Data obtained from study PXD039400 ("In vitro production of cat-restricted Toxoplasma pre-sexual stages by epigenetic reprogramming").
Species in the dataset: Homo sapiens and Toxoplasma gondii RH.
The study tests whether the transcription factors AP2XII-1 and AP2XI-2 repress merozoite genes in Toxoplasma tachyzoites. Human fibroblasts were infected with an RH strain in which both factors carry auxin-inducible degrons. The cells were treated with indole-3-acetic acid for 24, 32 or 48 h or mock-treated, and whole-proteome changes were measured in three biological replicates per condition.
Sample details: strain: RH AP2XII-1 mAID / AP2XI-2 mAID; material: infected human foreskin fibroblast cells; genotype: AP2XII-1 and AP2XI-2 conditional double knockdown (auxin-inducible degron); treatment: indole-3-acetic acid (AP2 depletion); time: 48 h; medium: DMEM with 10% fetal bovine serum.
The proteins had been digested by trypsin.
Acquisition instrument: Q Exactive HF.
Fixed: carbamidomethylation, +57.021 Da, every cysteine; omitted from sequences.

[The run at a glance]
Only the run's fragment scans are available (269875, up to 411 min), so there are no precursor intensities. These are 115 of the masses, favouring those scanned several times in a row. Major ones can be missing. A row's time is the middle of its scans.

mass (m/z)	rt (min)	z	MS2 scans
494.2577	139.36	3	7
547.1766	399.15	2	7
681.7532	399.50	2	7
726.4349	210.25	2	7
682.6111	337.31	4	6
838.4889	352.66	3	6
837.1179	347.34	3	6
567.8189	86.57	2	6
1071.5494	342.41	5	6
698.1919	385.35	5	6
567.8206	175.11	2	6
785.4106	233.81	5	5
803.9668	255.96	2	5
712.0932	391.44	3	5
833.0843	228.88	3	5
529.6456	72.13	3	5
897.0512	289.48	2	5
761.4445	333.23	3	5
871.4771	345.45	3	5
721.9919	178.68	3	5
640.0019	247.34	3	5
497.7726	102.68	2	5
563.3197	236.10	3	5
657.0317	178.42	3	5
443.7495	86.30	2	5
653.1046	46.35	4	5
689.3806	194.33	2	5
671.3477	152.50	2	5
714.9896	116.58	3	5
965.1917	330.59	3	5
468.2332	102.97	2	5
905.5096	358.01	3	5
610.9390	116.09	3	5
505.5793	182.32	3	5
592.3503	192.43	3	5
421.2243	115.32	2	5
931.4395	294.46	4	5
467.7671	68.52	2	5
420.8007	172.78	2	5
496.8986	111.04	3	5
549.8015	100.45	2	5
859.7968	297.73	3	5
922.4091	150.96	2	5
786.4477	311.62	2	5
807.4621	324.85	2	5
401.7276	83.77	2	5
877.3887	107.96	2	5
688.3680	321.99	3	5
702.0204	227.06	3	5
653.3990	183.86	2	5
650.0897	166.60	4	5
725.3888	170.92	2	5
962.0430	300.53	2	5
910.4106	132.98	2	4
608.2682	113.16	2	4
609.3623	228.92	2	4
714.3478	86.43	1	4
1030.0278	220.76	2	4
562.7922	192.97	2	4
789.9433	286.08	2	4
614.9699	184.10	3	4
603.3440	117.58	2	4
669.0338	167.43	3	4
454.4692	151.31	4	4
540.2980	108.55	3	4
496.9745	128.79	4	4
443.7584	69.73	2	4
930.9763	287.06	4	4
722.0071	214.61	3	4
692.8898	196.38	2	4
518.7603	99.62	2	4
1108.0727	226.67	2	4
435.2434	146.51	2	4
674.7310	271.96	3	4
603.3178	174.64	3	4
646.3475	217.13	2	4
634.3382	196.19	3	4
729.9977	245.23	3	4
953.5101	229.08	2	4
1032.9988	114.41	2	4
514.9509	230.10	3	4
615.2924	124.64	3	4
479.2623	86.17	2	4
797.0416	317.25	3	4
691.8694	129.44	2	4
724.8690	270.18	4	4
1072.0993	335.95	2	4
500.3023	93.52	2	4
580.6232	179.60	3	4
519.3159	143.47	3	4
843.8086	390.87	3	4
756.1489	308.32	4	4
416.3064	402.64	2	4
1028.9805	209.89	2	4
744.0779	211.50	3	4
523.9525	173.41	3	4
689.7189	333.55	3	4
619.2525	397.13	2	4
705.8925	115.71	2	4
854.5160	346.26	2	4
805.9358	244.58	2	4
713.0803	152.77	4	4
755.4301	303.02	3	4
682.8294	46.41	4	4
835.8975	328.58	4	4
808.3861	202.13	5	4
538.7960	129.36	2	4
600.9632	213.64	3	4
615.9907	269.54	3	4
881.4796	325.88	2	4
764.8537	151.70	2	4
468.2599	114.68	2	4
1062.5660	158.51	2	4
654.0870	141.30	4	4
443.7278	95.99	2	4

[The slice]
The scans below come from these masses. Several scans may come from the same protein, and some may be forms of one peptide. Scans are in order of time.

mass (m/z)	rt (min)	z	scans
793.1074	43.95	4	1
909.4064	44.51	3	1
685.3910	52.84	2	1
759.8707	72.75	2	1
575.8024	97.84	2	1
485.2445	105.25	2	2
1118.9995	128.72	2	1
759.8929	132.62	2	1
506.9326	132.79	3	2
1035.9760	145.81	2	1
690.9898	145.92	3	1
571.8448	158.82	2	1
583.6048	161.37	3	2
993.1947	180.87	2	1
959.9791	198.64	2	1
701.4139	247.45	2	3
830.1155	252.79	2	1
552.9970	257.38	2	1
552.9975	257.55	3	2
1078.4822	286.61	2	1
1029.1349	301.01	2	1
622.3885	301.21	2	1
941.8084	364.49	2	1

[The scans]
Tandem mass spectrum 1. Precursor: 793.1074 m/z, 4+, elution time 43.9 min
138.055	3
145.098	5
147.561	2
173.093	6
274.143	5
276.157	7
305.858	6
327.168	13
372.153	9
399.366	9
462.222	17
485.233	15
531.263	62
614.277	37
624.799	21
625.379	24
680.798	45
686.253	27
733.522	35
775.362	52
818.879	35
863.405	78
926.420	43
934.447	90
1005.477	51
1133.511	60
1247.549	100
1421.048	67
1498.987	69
Assigned peaks: 276.157 is y2 +EK | 462.222 is y4 +GE | 863.405 is y8 | 934.447 is y9 +A | 1005.477 is y10 +A | 775.362 is y18^2 | 818.879 is y19^2 +S | 926.420 is y21^2 +TN | 173.093 is b2 +TA | 274.143 is b3 +T | 327.168 is b4-18 | 485.233 is b6-18 | 614.277 is b7-18 | 145.098 is a2 | 372.153 is int. QQD
Peptide: TATAGTEVQQDTDTNSGSGTGGGAAAGDTKGEEK - 90%
Protein: RNA recognition motif-containing protein (TGRH88_015820, A0A7J6KBS0, Toxoplasma gondii)

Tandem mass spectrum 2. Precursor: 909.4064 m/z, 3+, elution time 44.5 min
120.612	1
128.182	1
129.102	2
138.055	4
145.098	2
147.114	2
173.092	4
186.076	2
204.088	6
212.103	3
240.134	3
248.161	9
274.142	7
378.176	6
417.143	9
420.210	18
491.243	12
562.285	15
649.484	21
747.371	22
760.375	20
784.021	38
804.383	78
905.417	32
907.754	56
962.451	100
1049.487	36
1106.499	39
Relative to scan 1, the neutral mass is about 443.20 Da lighter. Shared peaks include scan 1's b2 and b3. Shifted by that mass: that scan's y8 to 420.210 (y4 here), y9 to 491.243 (y5 here), y10 to 562.285 (y6 here).
Assigned peaks: 147.114 is y1 +K | 248.161 is y2 +T | 420.210 is y4 +GD | 491.243 is y5 +A | 562.285 is y6 +A | 747.371 is y9 +GGA | 804.383 is y10 +G | 905.417 is y11 +T | 962.451 is y12 +G | 1049.487 is y13 +S | 1106.499 is y14 +G | 173.092 is b2 +TA | 274.142 is b3 +T | 129.102 is y1-18 | 145.098 is a2
Peptide: TATAGTEVQQDTDTNSGSGTGGGAAAGDTK - 90%
Protein: RNA recognition motif-containing protein (TGRH88_015820, A0A7J6KBS0, Toxoplasma gondii)

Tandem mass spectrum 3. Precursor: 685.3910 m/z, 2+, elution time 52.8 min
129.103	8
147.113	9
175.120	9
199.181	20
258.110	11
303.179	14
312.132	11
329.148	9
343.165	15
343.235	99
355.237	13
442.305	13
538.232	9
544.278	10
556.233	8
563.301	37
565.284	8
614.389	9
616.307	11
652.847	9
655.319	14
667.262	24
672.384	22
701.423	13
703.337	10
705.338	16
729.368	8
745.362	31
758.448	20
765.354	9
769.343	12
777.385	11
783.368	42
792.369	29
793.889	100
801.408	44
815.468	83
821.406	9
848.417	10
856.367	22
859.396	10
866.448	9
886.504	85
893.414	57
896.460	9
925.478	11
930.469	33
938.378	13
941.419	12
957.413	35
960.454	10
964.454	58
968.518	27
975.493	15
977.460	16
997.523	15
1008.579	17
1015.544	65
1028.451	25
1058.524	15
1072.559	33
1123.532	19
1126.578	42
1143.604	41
Assigned peaks: 147.113 is y1 +K | 343.235 is y3 +PV | 442.305 is y4 +V | 614.389 is y6 +TA | 701.423 is y7 +S | 758.448 is y8 +G | 815.468 is y9 +G | 886.504 is y10 +A | 1015.544 is y11 +E | 1143.604 is y12 +Q | 355.237 is b3 +IIQ | 129.103 is y1-18 | 997.523 is y11-18 | 1126.578 is y12-17 | 563.301 is y12-18^2 | 199.181 is a2 | 258.110 is int. EAG | 329.148 is int. QEA
Peptide: IIQEAGGSTAVPVK - 99%
Protein: RNA recognition motif-containing protein (TGRH88_015820, A0A7J6KBS0, Toxoplasma gondii)

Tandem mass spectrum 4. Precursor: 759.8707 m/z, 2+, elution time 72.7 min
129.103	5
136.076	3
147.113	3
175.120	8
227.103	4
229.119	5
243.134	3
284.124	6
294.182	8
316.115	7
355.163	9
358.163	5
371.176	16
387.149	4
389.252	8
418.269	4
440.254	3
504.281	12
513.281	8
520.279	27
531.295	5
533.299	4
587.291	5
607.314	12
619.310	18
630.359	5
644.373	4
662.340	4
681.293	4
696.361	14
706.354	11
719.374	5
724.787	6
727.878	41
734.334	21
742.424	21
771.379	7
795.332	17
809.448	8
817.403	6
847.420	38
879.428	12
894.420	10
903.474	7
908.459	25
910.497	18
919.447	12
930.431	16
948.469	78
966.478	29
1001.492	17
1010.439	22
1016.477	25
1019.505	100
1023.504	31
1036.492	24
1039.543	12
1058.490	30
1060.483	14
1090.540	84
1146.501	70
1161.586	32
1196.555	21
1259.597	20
Assigned peaks: 175.120 is y1 +R | 389.252 is y3 +TL | 504.281 is y4 +D | 619.310 is y5 +D | 734.334 is y6 +D | 847.420 is y7 +L | 948.469 is y8 +T | 1019.505 is y9 +A | 1090.540 is y10 +A | 1161.586 is y11 +A | 229.119 is b2 +LD | 358.163 is b3 +E | 1001.492 is y9-18 | 316.115 is int. DEA
Peptide: LDEAAATLDDDTLR - 99%
Protein: Uncharacterized protein (BN1205_104360, V4ZCT4, Toxoplasma gondii)

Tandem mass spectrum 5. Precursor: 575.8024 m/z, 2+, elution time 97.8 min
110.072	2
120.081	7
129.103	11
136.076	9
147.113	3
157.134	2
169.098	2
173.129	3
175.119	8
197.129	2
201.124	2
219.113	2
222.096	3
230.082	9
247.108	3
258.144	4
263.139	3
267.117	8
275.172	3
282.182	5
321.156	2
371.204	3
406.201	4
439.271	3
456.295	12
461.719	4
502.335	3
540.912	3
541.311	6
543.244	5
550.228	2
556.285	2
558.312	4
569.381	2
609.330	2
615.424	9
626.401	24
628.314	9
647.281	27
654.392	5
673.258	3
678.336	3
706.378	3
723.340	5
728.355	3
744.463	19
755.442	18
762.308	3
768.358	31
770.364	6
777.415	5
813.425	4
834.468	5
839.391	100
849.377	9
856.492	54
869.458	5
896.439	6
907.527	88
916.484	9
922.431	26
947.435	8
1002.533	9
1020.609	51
Assigned peaks: no assignments
Peptide: unidentified

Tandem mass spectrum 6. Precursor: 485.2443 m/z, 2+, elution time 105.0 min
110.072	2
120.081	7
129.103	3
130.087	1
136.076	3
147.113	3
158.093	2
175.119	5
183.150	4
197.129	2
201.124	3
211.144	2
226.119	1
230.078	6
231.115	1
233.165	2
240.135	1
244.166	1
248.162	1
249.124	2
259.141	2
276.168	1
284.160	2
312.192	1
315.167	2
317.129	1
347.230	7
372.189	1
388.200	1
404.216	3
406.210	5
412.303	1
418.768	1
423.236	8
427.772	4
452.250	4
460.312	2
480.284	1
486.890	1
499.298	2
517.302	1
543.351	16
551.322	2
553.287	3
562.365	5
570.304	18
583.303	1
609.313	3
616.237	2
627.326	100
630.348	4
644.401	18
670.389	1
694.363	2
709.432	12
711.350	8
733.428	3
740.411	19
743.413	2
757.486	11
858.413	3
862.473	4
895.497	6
Assigned peaks: 175.119 is y1 +R | 276.168 is y2 +T | 423.236 is y3 +F | 570.304 is y4 +F | 627.326 is y5 +G | 740.411 is y6 +L | 230.078 is b3 +GGD | 158.093 is y1-17 | 259.141 is y2-17 | 406.210 is y3-17 | 609.313 is y5-18 | 231.115 is int. FT-18 | 249.124 is int. FT | 120.081 is imm. F
Peptide: GGDLGFFTR - 99%
Protein: Peptidyl-prolyl cis-trans isomerase (BN1205_075520, B9PKZ1, Toxoplasma gondii)

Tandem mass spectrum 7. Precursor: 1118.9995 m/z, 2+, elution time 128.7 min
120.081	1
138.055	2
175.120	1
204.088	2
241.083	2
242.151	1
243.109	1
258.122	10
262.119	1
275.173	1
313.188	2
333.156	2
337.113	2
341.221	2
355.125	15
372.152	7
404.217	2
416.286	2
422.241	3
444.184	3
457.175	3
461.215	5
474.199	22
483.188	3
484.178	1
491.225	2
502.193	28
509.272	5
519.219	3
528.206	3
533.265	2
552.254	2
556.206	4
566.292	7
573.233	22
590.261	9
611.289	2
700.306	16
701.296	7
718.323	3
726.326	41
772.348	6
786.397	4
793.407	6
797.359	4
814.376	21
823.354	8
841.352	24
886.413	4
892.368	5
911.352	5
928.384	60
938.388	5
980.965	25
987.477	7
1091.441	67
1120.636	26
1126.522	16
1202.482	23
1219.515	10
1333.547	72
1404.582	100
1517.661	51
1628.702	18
Assigned peaks: 275.173 is y2 +QK | 422.241 is y3 +F | 509.272 is y4 +S | 566.292 is y5 +G | 726.326 is y6 +C | 841.352 is y7 +D | 928.384 is y8 +S | 1091.441 is y9 +Y | 1219.515 is y10 +Q | 1333.547 is y11 +N | 1404.582 is y12 +A | 1517.661 is y13 +L | 823.354 is y14^2 +Q | 372.152 is b3 +QEN | 519.219 is b4 +F | 590.261 is b5 +A | 718.323 is b6 +Q | 911.352 is y8-17 | 1202.482 is y10-17 | 1628.702 is y14-17 | 241.083 is b2-17 | 355.125 is b3-17 | 502.193 is b4-17 | 573.233 is b5-17 | 700.306 is b6-18 | 701.296 is b6-17 | 814.376 is b7-17 | 1126.522 is b10-18 | 491.225 is a4 | 242.151 is int. QL | 243.109 is int. NQ | 262.119 is int. NF | 313.188 is int. AQL | 333.156 is int. NFA | 461.215 is int. NFAQ | 120.081 is imm. F
Peptide: QENFAQLANQYSDCGSFQK with an M+2 precursor - 99%
Protein: Peptidyl-prolyl cis-trans isomerase (BN1205_075520, B9PKZ1, Toxoplasma gondii)

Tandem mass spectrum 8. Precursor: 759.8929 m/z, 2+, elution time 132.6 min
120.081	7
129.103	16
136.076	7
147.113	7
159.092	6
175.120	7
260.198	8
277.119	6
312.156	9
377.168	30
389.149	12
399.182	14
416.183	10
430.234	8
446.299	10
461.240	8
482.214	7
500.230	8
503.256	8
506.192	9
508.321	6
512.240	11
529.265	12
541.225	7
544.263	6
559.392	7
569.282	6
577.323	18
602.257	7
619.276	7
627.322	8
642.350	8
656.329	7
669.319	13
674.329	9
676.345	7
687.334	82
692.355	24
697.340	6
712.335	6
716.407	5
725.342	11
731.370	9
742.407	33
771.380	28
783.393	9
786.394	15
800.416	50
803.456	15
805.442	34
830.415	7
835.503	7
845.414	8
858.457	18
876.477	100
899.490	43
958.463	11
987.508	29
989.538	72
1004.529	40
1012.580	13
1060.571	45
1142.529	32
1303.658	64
Assigned peaks: 147.113 is y1 +K | 260.198 is y2 +L | 446.299 is y4 +SV | 803.456 is y7 +DEL | 989.538 is y8 +W | 1060.571 is y9 +A | 1303.658 is y11 +DQ | 416.183 is b7^2 | 129.103 is y1-18 | 1142.529 is b10-18 | 159.092 is imm. W
Peptide: SKDQAWDELSVLK - 98%
Protein: Peptidyl-prolyl cis-trans isomerase (BN1205_075520, B9PKZ1, Toxoplasma gondii)

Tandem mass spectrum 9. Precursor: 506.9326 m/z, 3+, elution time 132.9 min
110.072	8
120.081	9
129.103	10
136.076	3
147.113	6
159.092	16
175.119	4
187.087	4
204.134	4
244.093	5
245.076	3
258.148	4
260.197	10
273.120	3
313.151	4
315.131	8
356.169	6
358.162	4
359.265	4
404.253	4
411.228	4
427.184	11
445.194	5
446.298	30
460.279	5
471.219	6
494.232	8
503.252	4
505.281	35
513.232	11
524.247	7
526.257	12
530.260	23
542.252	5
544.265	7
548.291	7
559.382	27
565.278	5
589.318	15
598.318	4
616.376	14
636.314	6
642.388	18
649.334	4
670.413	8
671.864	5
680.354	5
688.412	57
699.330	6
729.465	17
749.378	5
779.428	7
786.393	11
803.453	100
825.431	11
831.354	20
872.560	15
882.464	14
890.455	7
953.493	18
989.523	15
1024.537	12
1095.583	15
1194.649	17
The same neutral mass as scan 8, at another charge and at about the same time. Recurring here: that scan's y1, y2, y4, y7 and y8.
Assigned peaks: 147.113 is y1 +K | 260.197 is y2 +L | 359.265 is y3 +V | 446.298 is y4 +S | 559.382 is y5 +L | 803.453 is y7 +DE | 989.523 is y8 +W | 530.260 is b5 | 831.354 is b7 +WD | 129.103 is y1-18 | 670.413 is y6-18 | 313.151 is b3-18 | 513.232 is b5-17 | 244.093 is int. DQ | 245.076 is int. DE | 315.131 is int. DQA | 358.162 is int. DEL | 445.194 is int. DELS | 159.092 is imm. W
Peptide: SKDQAWDELSVLK - 99%
Protein: Peptidyl-prolyl cis-trans isomerase (BN1205_075520, B9PKZ1, Toxoplasma gondii)

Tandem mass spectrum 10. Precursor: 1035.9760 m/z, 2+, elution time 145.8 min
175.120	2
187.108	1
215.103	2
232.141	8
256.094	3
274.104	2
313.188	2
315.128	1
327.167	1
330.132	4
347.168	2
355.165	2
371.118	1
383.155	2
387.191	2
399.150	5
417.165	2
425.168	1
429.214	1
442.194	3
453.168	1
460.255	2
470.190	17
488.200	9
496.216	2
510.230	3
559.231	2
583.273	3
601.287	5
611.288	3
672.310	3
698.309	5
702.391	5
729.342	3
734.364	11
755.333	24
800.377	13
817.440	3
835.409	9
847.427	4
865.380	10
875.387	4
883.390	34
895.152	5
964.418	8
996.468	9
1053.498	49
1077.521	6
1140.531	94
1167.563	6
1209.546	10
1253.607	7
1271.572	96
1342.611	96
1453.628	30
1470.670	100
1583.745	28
Assigned peaks: 175.120 is y1 +R | 232.141 is y2 +G | 347.168 is y3 +D | 510.230 is y4 +Y | 611.288 is y5 +T | 698.309 is y6 +S | 755.333 is y7 +G | 883.390 is y8 +Q | 996.468 is y9 +I | 1053.498 is y10 +G | 1140.531 is y11 +S | 1271.572 is y12 +M | 1342.611 is y13 +A | 1470.670 is y14 +Q | 1583.745 is y15 +I | 215.103 is b2 +DV | 330.132 is b3 +D | 417.165 is b4 +S | 488.200 is b5 +A | 601.287 is b6 +I | 729.342 is b7 +Q | 800.377 is b8 +A | 865.380 is y8-18 | 1453.628 is y14-17 | 399.150 is b4-18 | 470.190 is b5-18 | 583.273 is b6-18 | 187.108 is a2 | 256.094 is int. DSA-18 | 274.104 is int. DSA | 313.188 is int. AIQ | 387.191 is int. DSAI
Peptide: DVDSAIQAMSGIQGSTYDGR - 99%
Protein: RNA recognition motif-containing protein (TGRH88_015820, A0A7J6KBS0, Toxoplasma gondii)

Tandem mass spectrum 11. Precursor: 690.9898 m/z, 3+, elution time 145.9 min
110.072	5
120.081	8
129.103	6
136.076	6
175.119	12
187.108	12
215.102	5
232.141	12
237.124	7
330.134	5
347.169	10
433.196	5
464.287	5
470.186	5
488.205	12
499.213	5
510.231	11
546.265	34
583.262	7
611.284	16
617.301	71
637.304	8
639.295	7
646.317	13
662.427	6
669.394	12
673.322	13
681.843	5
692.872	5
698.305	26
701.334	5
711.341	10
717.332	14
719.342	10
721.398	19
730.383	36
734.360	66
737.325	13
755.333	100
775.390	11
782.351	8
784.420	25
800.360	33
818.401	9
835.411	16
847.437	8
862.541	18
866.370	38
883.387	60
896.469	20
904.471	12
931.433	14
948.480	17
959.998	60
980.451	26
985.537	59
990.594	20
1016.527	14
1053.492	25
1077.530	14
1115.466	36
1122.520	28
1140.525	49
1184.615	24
The same neutral mass as scan 10, in a different charge state and at about the same time. Recurring here: scan 10's y3, y4, y5, y6, y7, y8, y10 and y11.
Assigned peaks: 175.119 is y1 +R | 232.141 is y2 +G | 347.169 is y3 +D | 510.231 is y4 +Y | 611.284 is y5 +T | 698.305 is y6 +S | 755.333 is y7 +G | 883.387 is y8 +Q | 1053.492 is y10 +GI | 1140.525 is y11 +S | 215.102 is b2 +DV | 330.134 is b3 +D | 488.205 is b5 +SA | 931.433 is b9 | 737.325 is y7-18 | 866.370 is y8-17 | 433.196 is y8-18^2 | 1122.520 is y11-18 | 470.186 is b5-18 | 583.262 is b6-18 | 711.341 is b7-18 | 187.108 is a2 | 136.076 is imm. Y
Peptide: DVDSAIQAMSGIQGSTYDGR - 99%
Protein: RNA recognition motif-containing protein (TGRH88_015820, A0A7J6KBS0, Toxoplasma gondii)
Looks chimeric with: KLVGAEAISSIDVHPSGEQIIAGAENR, charge 4, m/z 691.12; its peaks: 546.265 is y5 | 617.301 is y6 | 669.394 is b7 | 730.383 is y7

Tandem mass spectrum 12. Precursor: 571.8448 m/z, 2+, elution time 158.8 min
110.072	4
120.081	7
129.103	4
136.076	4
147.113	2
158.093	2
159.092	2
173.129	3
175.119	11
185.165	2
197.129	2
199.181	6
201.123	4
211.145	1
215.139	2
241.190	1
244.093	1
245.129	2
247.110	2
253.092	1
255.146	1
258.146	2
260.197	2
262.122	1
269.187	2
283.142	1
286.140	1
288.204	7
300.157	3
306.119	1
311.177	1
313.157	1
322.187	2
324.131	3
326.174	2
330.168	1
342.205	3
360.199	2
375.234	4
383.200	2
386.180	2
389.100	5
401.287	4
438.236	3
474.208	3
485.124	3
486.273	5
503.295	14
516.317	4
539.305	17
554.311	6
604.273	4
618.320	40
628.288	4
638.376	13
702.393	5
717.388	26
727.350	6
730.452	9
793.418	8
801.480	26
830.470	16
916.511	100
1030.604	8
Assigned peaks: 175.119 is y1 +R | 288.204 is y2 +I | 516.317 is y4 +VE | 730.452 is y6 +LT | 801.480 is y7 +A | 916.511 is y8 +D | 342.205 is b3 +LLD | 158.093 is y1-17 | 199.181 is a2 | 300.157 is int. LDA | 330.168 is int. TVE
Peptide: LLDALTVEIR - 85%; another sequence or form - 15%
Protein: RNB-like protein domain containing protein (BN1205_092120, A0A0F7UXS8, Toxoplasma gondii)

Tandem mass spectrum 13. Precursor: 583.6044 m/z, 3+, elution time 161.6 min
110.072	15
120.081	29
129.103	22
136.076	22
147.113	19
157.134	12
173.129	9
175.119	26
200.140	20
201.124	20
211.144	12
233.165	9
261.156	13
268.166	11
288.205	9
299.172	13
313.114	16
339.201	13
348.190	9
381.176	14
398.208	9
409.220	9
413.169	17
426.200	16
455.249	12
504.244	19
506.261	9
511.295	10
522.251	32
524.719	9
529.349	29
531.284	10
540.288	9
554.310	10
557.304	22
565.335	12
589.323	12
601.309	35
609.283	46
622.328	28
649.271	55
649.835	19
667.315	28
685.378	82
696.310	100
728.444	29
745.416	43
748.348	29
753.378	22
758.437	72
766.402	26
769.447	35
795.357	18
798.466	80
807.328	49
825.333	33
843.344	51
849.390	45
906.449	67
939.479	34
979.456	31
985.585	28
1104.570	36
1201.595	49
Assigned peaks: no assignments
Peptide: unknown

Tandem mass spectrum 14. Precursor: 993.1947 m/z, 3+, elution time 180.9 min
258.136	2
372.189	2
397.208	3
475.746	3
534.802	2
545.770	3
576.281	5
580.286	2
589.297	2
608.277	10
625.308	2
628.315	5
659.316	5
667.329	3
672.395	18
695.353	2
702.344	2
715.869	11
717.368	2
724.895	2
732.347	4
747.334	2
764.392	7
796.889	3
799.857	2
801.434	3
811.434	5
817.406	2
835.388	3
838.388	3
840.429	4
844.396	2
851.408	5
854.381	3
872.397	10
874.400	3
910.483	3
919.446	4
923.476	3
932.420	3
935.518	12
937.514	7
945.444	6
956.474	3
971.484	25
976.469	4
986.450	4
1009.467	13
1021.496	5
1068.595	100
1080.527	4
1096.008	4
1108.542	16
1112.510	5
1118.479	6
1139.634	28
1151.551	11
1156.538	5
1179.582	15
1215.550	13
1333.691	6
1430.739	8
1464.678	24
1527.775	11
Assigned peaks: no assignments
Peptide: no confident match

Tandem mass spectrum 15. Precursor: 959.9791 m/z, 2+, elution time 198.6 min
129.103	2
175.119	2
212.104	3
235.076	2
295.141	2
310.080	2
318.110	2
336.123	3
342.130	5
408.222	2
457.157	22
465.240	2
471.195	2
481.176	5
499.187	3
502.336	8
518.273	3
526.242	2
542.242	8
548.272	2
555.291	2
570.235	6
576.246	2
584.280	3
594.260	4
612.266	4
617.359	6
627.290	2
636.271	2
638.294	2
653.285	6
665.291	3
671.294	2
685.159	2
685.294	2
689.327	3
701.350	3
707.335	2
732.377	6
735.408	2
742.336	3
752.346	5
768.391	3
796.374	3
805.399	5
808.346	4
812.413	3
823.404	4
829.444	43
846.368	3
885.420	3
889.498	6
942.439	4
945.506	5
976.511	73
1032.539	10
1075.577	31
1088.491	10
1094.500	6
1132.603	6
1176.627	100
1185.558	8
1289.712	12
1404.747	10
Assigned peaks: 175.119 is y1 +R | 502.336 is y4 +TLL | 617.359 is y5 +D | 829.444 is y7 +PD | 976.511 is y8 +F | 1075.577 is y9 +V | 1176.627 is y10 +T | 1289.712 is y11 +I | 1404.747 is y12 +D | 742.336 is b7 | 942.439 is b9 +TV | 812.413 is y7-17 | 342.130 is int. PED | 457.157 is int. PEDD | 671.294 is int. PEDDIT
Peptide: TAPEDDITVFPDDTLLR with an M+1 precursor - 99%
Protein: RNB-like protein domain containing protein (BN1205_092120, A0A0F7UXS8, Toxoplasma gondii)

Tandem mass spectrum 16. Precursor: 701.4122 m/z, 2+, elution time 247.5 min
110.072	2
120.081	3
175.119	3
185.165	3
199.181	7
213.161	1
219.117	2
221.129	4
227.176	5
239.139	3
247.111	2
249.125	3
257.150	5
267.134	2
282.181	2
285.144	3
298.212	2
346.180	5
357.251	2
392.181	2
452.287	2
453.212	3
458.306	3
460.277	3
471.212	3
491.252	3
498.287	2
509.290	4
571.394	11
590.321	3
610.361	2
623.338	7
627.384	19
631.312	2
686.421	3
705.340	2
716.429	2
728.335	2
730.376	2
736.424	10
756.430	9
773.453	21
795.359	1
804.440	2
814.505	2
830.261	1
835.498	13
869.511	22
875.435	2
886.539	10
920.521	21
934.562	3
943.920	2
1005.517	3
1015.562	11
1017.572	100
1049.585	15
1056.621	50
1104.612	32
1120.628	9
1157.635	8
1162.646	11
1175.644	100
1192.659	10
Assigned peaks: 175.119 is y1 +R | 458.306 is y4 +AVL | 571.394 is y5 +L | 686.421 is y6 +D | 773.453 is y7 +S | 920.521 is y8 +F | 1017.572 is y9 +P | 509.290 is y9^2 | 1104.612 is y10 +S | 1175.644 is y11 +A | 227.176 is b2 +LI | 298.212 is b3 +A | 756.430 is y7-17 | 1157.635 is y11-18 | 199.181 is a2 | 185.165 is int. VL-28 | 213.161 is int. VL | 631.312 is int. PFSDLA | 120.081 is imm. F
Peptide: LIASPFSDLAVLR - 99%
Protein: RNB-like protein domain containing protein (BN1205_092120, A0A0F7UXS8, Toxoplasma gondii)

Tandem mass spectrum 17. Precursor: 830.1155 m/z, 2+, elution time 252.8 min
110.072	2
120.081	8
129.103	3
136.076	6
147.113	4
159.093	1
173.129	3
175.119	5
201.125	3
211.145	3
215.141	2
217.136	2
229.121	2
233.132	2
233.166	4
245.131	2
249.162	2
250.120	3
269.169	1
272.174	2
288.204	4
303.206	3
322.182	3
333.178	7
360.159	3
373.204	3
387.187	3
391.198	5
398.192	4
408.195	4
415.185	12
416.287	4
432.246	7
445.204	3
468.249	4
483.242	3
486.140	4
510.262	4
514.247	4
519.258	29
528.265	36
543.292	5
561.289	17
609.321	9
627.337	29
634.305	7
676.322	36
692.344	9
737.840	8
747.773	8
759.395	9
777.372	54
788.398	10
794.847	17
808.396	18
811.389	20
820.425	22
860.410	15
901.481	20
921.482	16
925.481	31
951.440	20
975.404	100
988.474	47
Assigned peaks: no assignments
Peptide: unassigned

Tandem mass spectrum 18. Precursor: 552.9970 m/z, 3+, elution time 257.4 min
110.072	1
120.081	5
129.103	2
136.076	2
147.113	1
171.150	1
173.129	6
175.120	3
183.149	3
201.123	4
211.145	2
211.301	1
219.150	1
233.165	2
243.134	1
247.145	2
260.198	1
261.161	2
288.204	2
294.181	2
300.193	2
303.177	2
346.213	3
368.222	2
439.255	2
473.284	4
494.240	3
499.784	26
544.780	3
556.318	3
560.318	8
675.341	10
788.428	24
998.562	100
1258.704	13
Assigned peaks: 175.120 is y1 +R | 303.177 is y2 +Q | 560.318 is y4 +KE | 675.341 is y5 +D | 788.428 is y6 +L | 998.562 is y8 +PL | 499.784 is y8^2 | 556.318 is y9^2 +L | 1258.704 is y10 +F | 201.123 is b2 +SL | 300.193 is b3 +V | 173.129 is a2 | 183.149 is int. LP-28 | 211.145 is int. LP | 219.150 is int. VF-28 | 233.165 is int. FL-28 | 247.145 is int. VF | 261.161 is int. FL | 346.213 is int. VVF | 439.255 is int. PLLD | 120.081 is imm. F
Peptide: SLVVFLPLLDKEQR - 99%
Protein: RNB-like protein domain containing protein (BN1205_092120, A0A0F7UXS8, Toxoplasma gondii)

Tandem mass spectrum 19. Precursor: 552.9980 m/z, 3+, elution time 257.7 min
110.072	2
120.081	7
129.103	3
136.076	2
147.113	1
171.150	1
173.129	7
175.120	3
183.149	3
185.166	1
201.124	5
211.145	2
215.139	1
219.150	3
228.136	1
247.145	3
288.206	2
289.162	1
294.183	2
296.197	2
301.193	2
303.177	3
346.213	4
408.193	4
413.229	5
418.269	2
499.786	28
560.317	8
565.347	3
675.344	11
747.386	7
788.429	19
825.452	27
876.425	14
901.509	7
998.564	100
The same precursor as scan 18 and at about the same time. Recurring here: that scan's b2, y1, y2, y4, y5, y6, y8 and y8^2.
Assigned peaks: 175.120 is y1 +R | 303.177 is y2 +Q | 560.317 is y4 +KE | 675.344 is y5 +D | 788.429 is y6 +L | 901.509 is y7 +L | 998.564 is y8 +P | 499.786 is y8^2 | 201.124 is b2 +SL | 173.129 is a2 | 183.149 is int. LP-28 | 211.145 is int. LP | 219.150 is int. VF-28 | 247.145 is int. VF | 346.213 is int. VVF | 120.081 is imm. F
Peptide: SLVVFLPLLDKEQR - 99%
Protein: RNB-like protein domain containing protein (BN1205_092120, A0A0F7UXS8, Toxoplasma gondii)

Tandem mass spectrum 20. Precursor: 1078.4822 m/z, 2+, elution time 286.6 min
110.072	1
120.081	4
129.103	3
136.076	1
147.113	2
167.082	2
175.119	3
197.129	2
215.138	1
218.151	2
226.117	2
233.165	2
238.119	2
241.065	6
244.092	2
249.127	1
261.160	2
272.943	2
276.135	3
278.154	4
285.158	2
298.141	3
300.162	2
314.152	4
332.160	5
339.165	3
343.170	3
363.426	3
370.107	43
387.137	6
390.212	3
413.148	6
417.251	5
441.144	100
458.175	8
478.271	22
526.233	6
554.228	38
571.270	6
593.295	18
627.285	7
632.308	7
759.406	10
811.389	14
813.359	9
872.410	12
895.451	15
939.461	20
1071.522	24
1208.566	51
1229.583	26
Assigned peaks: no assignments
Peptide: no reliable match

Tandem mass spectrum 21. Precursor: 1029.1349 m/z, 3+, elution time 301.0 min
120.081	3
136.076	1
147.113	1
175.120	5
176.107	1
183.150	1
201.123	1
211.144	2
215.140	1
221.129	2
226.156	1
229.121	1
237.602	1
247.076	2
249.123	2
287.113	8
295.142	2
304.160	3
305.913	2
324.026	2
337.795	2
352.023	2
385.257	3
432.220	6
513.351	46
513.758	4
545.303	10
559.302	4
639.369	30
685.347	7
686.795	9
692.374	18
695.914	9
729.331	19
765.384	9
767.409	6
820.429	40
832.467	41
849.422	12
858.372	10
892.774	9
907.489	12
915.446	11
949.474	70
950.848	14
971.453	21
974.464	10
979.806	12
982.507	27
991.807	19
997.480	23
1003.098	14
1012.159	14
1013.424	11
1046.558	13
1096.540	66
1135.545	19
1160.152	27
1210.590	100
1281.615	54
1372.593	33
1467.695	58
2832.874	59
Assigned peaks: no assignments
Peptide: unidentified
Several fragments fit a peptide of similar m/z: FTLDCTHPVEDGIMDAANFEQFLQER, charge 3, m/z 1028.47; its peaks: 175.120 is y1 | 249.123 is b2 | 304.160 is y2 | 432.220 is y3 | 545.303 is y4 | 692.374 is y5 | 820.429 is y6 | 949.474 is y7 | 1096.540 is y8 | 1210.590 is y9 | 1281.615 is y10 | 1467.695 is y12

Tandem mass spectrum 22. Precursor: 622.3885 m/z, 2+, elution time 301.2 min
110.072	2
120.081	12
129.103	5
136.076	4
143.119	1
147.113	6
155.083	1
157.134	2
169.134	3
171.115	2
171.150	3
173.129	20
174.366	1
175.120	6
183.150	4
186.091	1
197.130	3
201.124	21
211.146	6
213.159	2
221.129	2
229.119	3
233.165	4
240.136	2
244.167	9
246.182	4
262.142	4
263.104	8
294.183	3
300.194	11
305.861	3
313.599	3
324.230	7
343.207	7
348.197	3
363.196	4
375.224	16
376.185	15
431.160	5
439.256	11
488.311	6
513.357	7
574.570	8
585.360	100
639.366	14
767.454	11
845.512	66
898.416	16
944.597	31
Relative to scan 18, the neutral mass is about 413.21 Da lighter. Recurring here: that scan's b2 and b3. Shifted by that mass: that scan's y4 to 147.113 (y1 here), y5 to 262.142 (y2 here), y6 to 375.224 (y3 here), y8 to 585.360 (y5 here), y10 to 845.512 (y7 here).
Assigned peaks: 147.113 is y1 +K | 262.142 is y2 +D | 375.224 is y3 +L | 488.311 is y4 +L | 585.360 is y5 +P | 845.512 is y7 +FL | 944.597 is y8 +V | 201.124 is b2 +SL | 300.194 is b3 +V | 129.103 is y1-18 | 173.129 is a2 | 183.150 is int. LP-28 | 211.146 is int. LP | 213.159 is int. LV | 229.119 is int. LD | 324.230 is int. LPL | 439.256 is int. PLLD | 120.081 is imm. F
Peptide: SLVVFLPLLDK - 99%
Protein: RNB-like protein domain containing protein (BN1205_092120, A0A0F7UXS8, Toxoplasma gondii)

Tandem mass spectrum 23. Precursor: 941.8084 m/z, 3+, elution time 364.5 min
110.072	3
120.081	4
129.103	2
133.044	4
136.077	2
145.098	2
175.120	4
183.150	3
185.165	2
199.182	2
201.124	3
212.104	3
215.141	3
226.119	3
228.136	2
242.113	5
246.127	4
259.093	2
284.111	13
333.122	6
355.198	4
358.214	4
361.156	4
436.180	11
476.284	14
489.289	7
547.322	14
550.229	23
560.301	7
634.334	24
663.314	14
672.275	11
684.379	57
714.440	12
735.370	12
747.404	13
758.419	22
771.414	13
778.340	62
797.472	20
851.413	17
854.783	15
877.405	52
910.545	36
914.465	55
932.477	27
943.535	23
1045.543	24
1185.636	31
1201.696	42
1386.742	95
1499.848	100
Assigned peaks: 175.120 is y1 +R | 476.284 is y4 +SLT | 547.322 is y5 +A | 684.379 is y6 +H | 797.472 is y7 +L | 910.545 is y8 +L | 1386.742 is y12 | 1499.848 is y13 +L | 333.122 is b3 +TAC | 914.465 is y16-18^2 | 145.098 is a2 | 201.124 is int. LS | 215.141 is int. LT | 228.136 is int. LN | 259.093 is int. EE | 361.156 is int. CLS | 110.072 is imm. H | 120.081 is imm. F | 133.044 is imm. C(cam)
Peptide: TACLSAEEICSVLNSFQLLHASLTR with an M+3 precursor - 90%
Protein: Uncharacterized protein (BN1205_104360, V4ZCT4, Toxoplasma gondii)

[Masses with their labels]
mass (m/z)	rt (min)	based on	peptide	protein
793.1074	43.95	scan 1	TATAGTEVQQDTDTNSGSGTGGGAAAGDTKGEEK	RNA recognition motif-containing protein (A0A7J6KBS0)
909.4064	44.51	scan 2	TATAGTEVQQDTDTNSGSGTGGGAAAGDTK	RNA recognition motif-containing protein (A0A7J6KBS0)
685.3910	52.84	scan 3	IIQEAGGSTAVPVK	RNA recognition motif-containing protein (A0A7J6KBS0)
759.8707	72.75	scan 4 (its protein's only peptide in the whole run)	LDEAAATLDDDTLR	Uncharacterized protein (V4ZCT4) (rests on one peptide)
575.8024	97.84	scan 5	unassigned	-
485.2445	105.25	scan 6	GGDLGFFTR	Peptidyl-prolyl cis-trans isomerase (B9PKZ1)
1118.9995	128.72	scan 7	QENFAQLANQYSDCGSFQK with an M+2 precursor	Peptidyl-prolyl cis-trans isomerase (B9PKZ1)
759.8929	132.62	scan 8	SKDQAWDELSVLK	Peptidyl-prolyl cis-trans isomerase (B9PKZ1)
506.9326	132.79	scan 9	SKDQAWDELSVLK	Peptidyl-prolyl cis-trans isomerase (B9PKZ1)
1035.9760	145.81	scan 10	DVDSAIQAMSGIQGSTYDGR	RNA recognition motif-containing protein (A0A7J6KBS0)
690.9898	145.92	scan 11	DVDSAIQAMSGIQGSTYDGR	RNA recognition motif-containing protein (A0A7J6KBS0)
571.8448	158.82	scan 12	LLDALTVEIR	RNB-like protein domain containing protein (A0A0F7UXS8)
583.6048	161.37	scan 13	unassigned	-
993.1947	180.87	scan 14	unassigned	-
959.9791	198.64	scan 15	TAPEDDITVFPDDTLLR with an M+1 precursor	RNB-like protein domain containing protein (A0A0F7UXS8)
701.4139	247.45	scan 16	LIASPFSDLAVLR	RNB-like protein domain containing protein (A0A0F7UXS8)
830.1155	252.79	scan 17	unassigned	-
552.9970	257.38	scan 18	SLVVFLPLLDKEQR	RNB-like protein domain containing protein (A0A0F7UXS8)
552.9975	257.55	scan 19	SLVVFLPLLDKEQR	RNB-like protein domain containing protein (A0A0F7UXS8)
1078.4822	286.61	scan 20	unassigned	-
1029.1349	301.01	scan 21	unassigned	-
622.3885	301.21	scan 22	SLVVFLPLLDK	RNB-like protein domain containing protein (A0A0F7UXS8)
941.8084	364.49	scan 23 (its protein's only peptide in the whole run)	TACLSAEEICSVLNSFQLLHASLTR with an M+3 precursor	Uncharacterized protein (V4ZCT4) (rests on one peptide)

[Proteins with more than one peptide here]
- Scans 1, 2, 3, 10 and 11: 4 peptides of RNA recognition motif-containing protein (TGRH88_015820, A0A7J6KBS0, Toxoplasma gondii). These scans cover residues 500-519, 540-553 and 677-710 of its 712 residues.
- Scans 4 and 23: 2 peptides of Uncharacterized protein (BN1205_104360, V4ZCT4, Toxoplasma gondii). These scans cover residues 387-411 and 723-736 of its 768 residues.
- Scans 6, 7, 8 and 9: 3 peptides of Peptidyl-prolyl cis-trans isomerase (BN1205_075520, B9PKZ1, Toxoplasma gondii). These scans cover residues 36-48 and 53-80 of its 116 residues.
- Scans 12, 15, 16, 18, 19 and 22: 5 peptides of RNB-like protein domain containing protein (BN1205_092120, A0A0F7UXS8, Toxoplasma gondii). These scans cover residues 341-357, 735-744, 800-812 and 1028-1041 of its 1233 residues.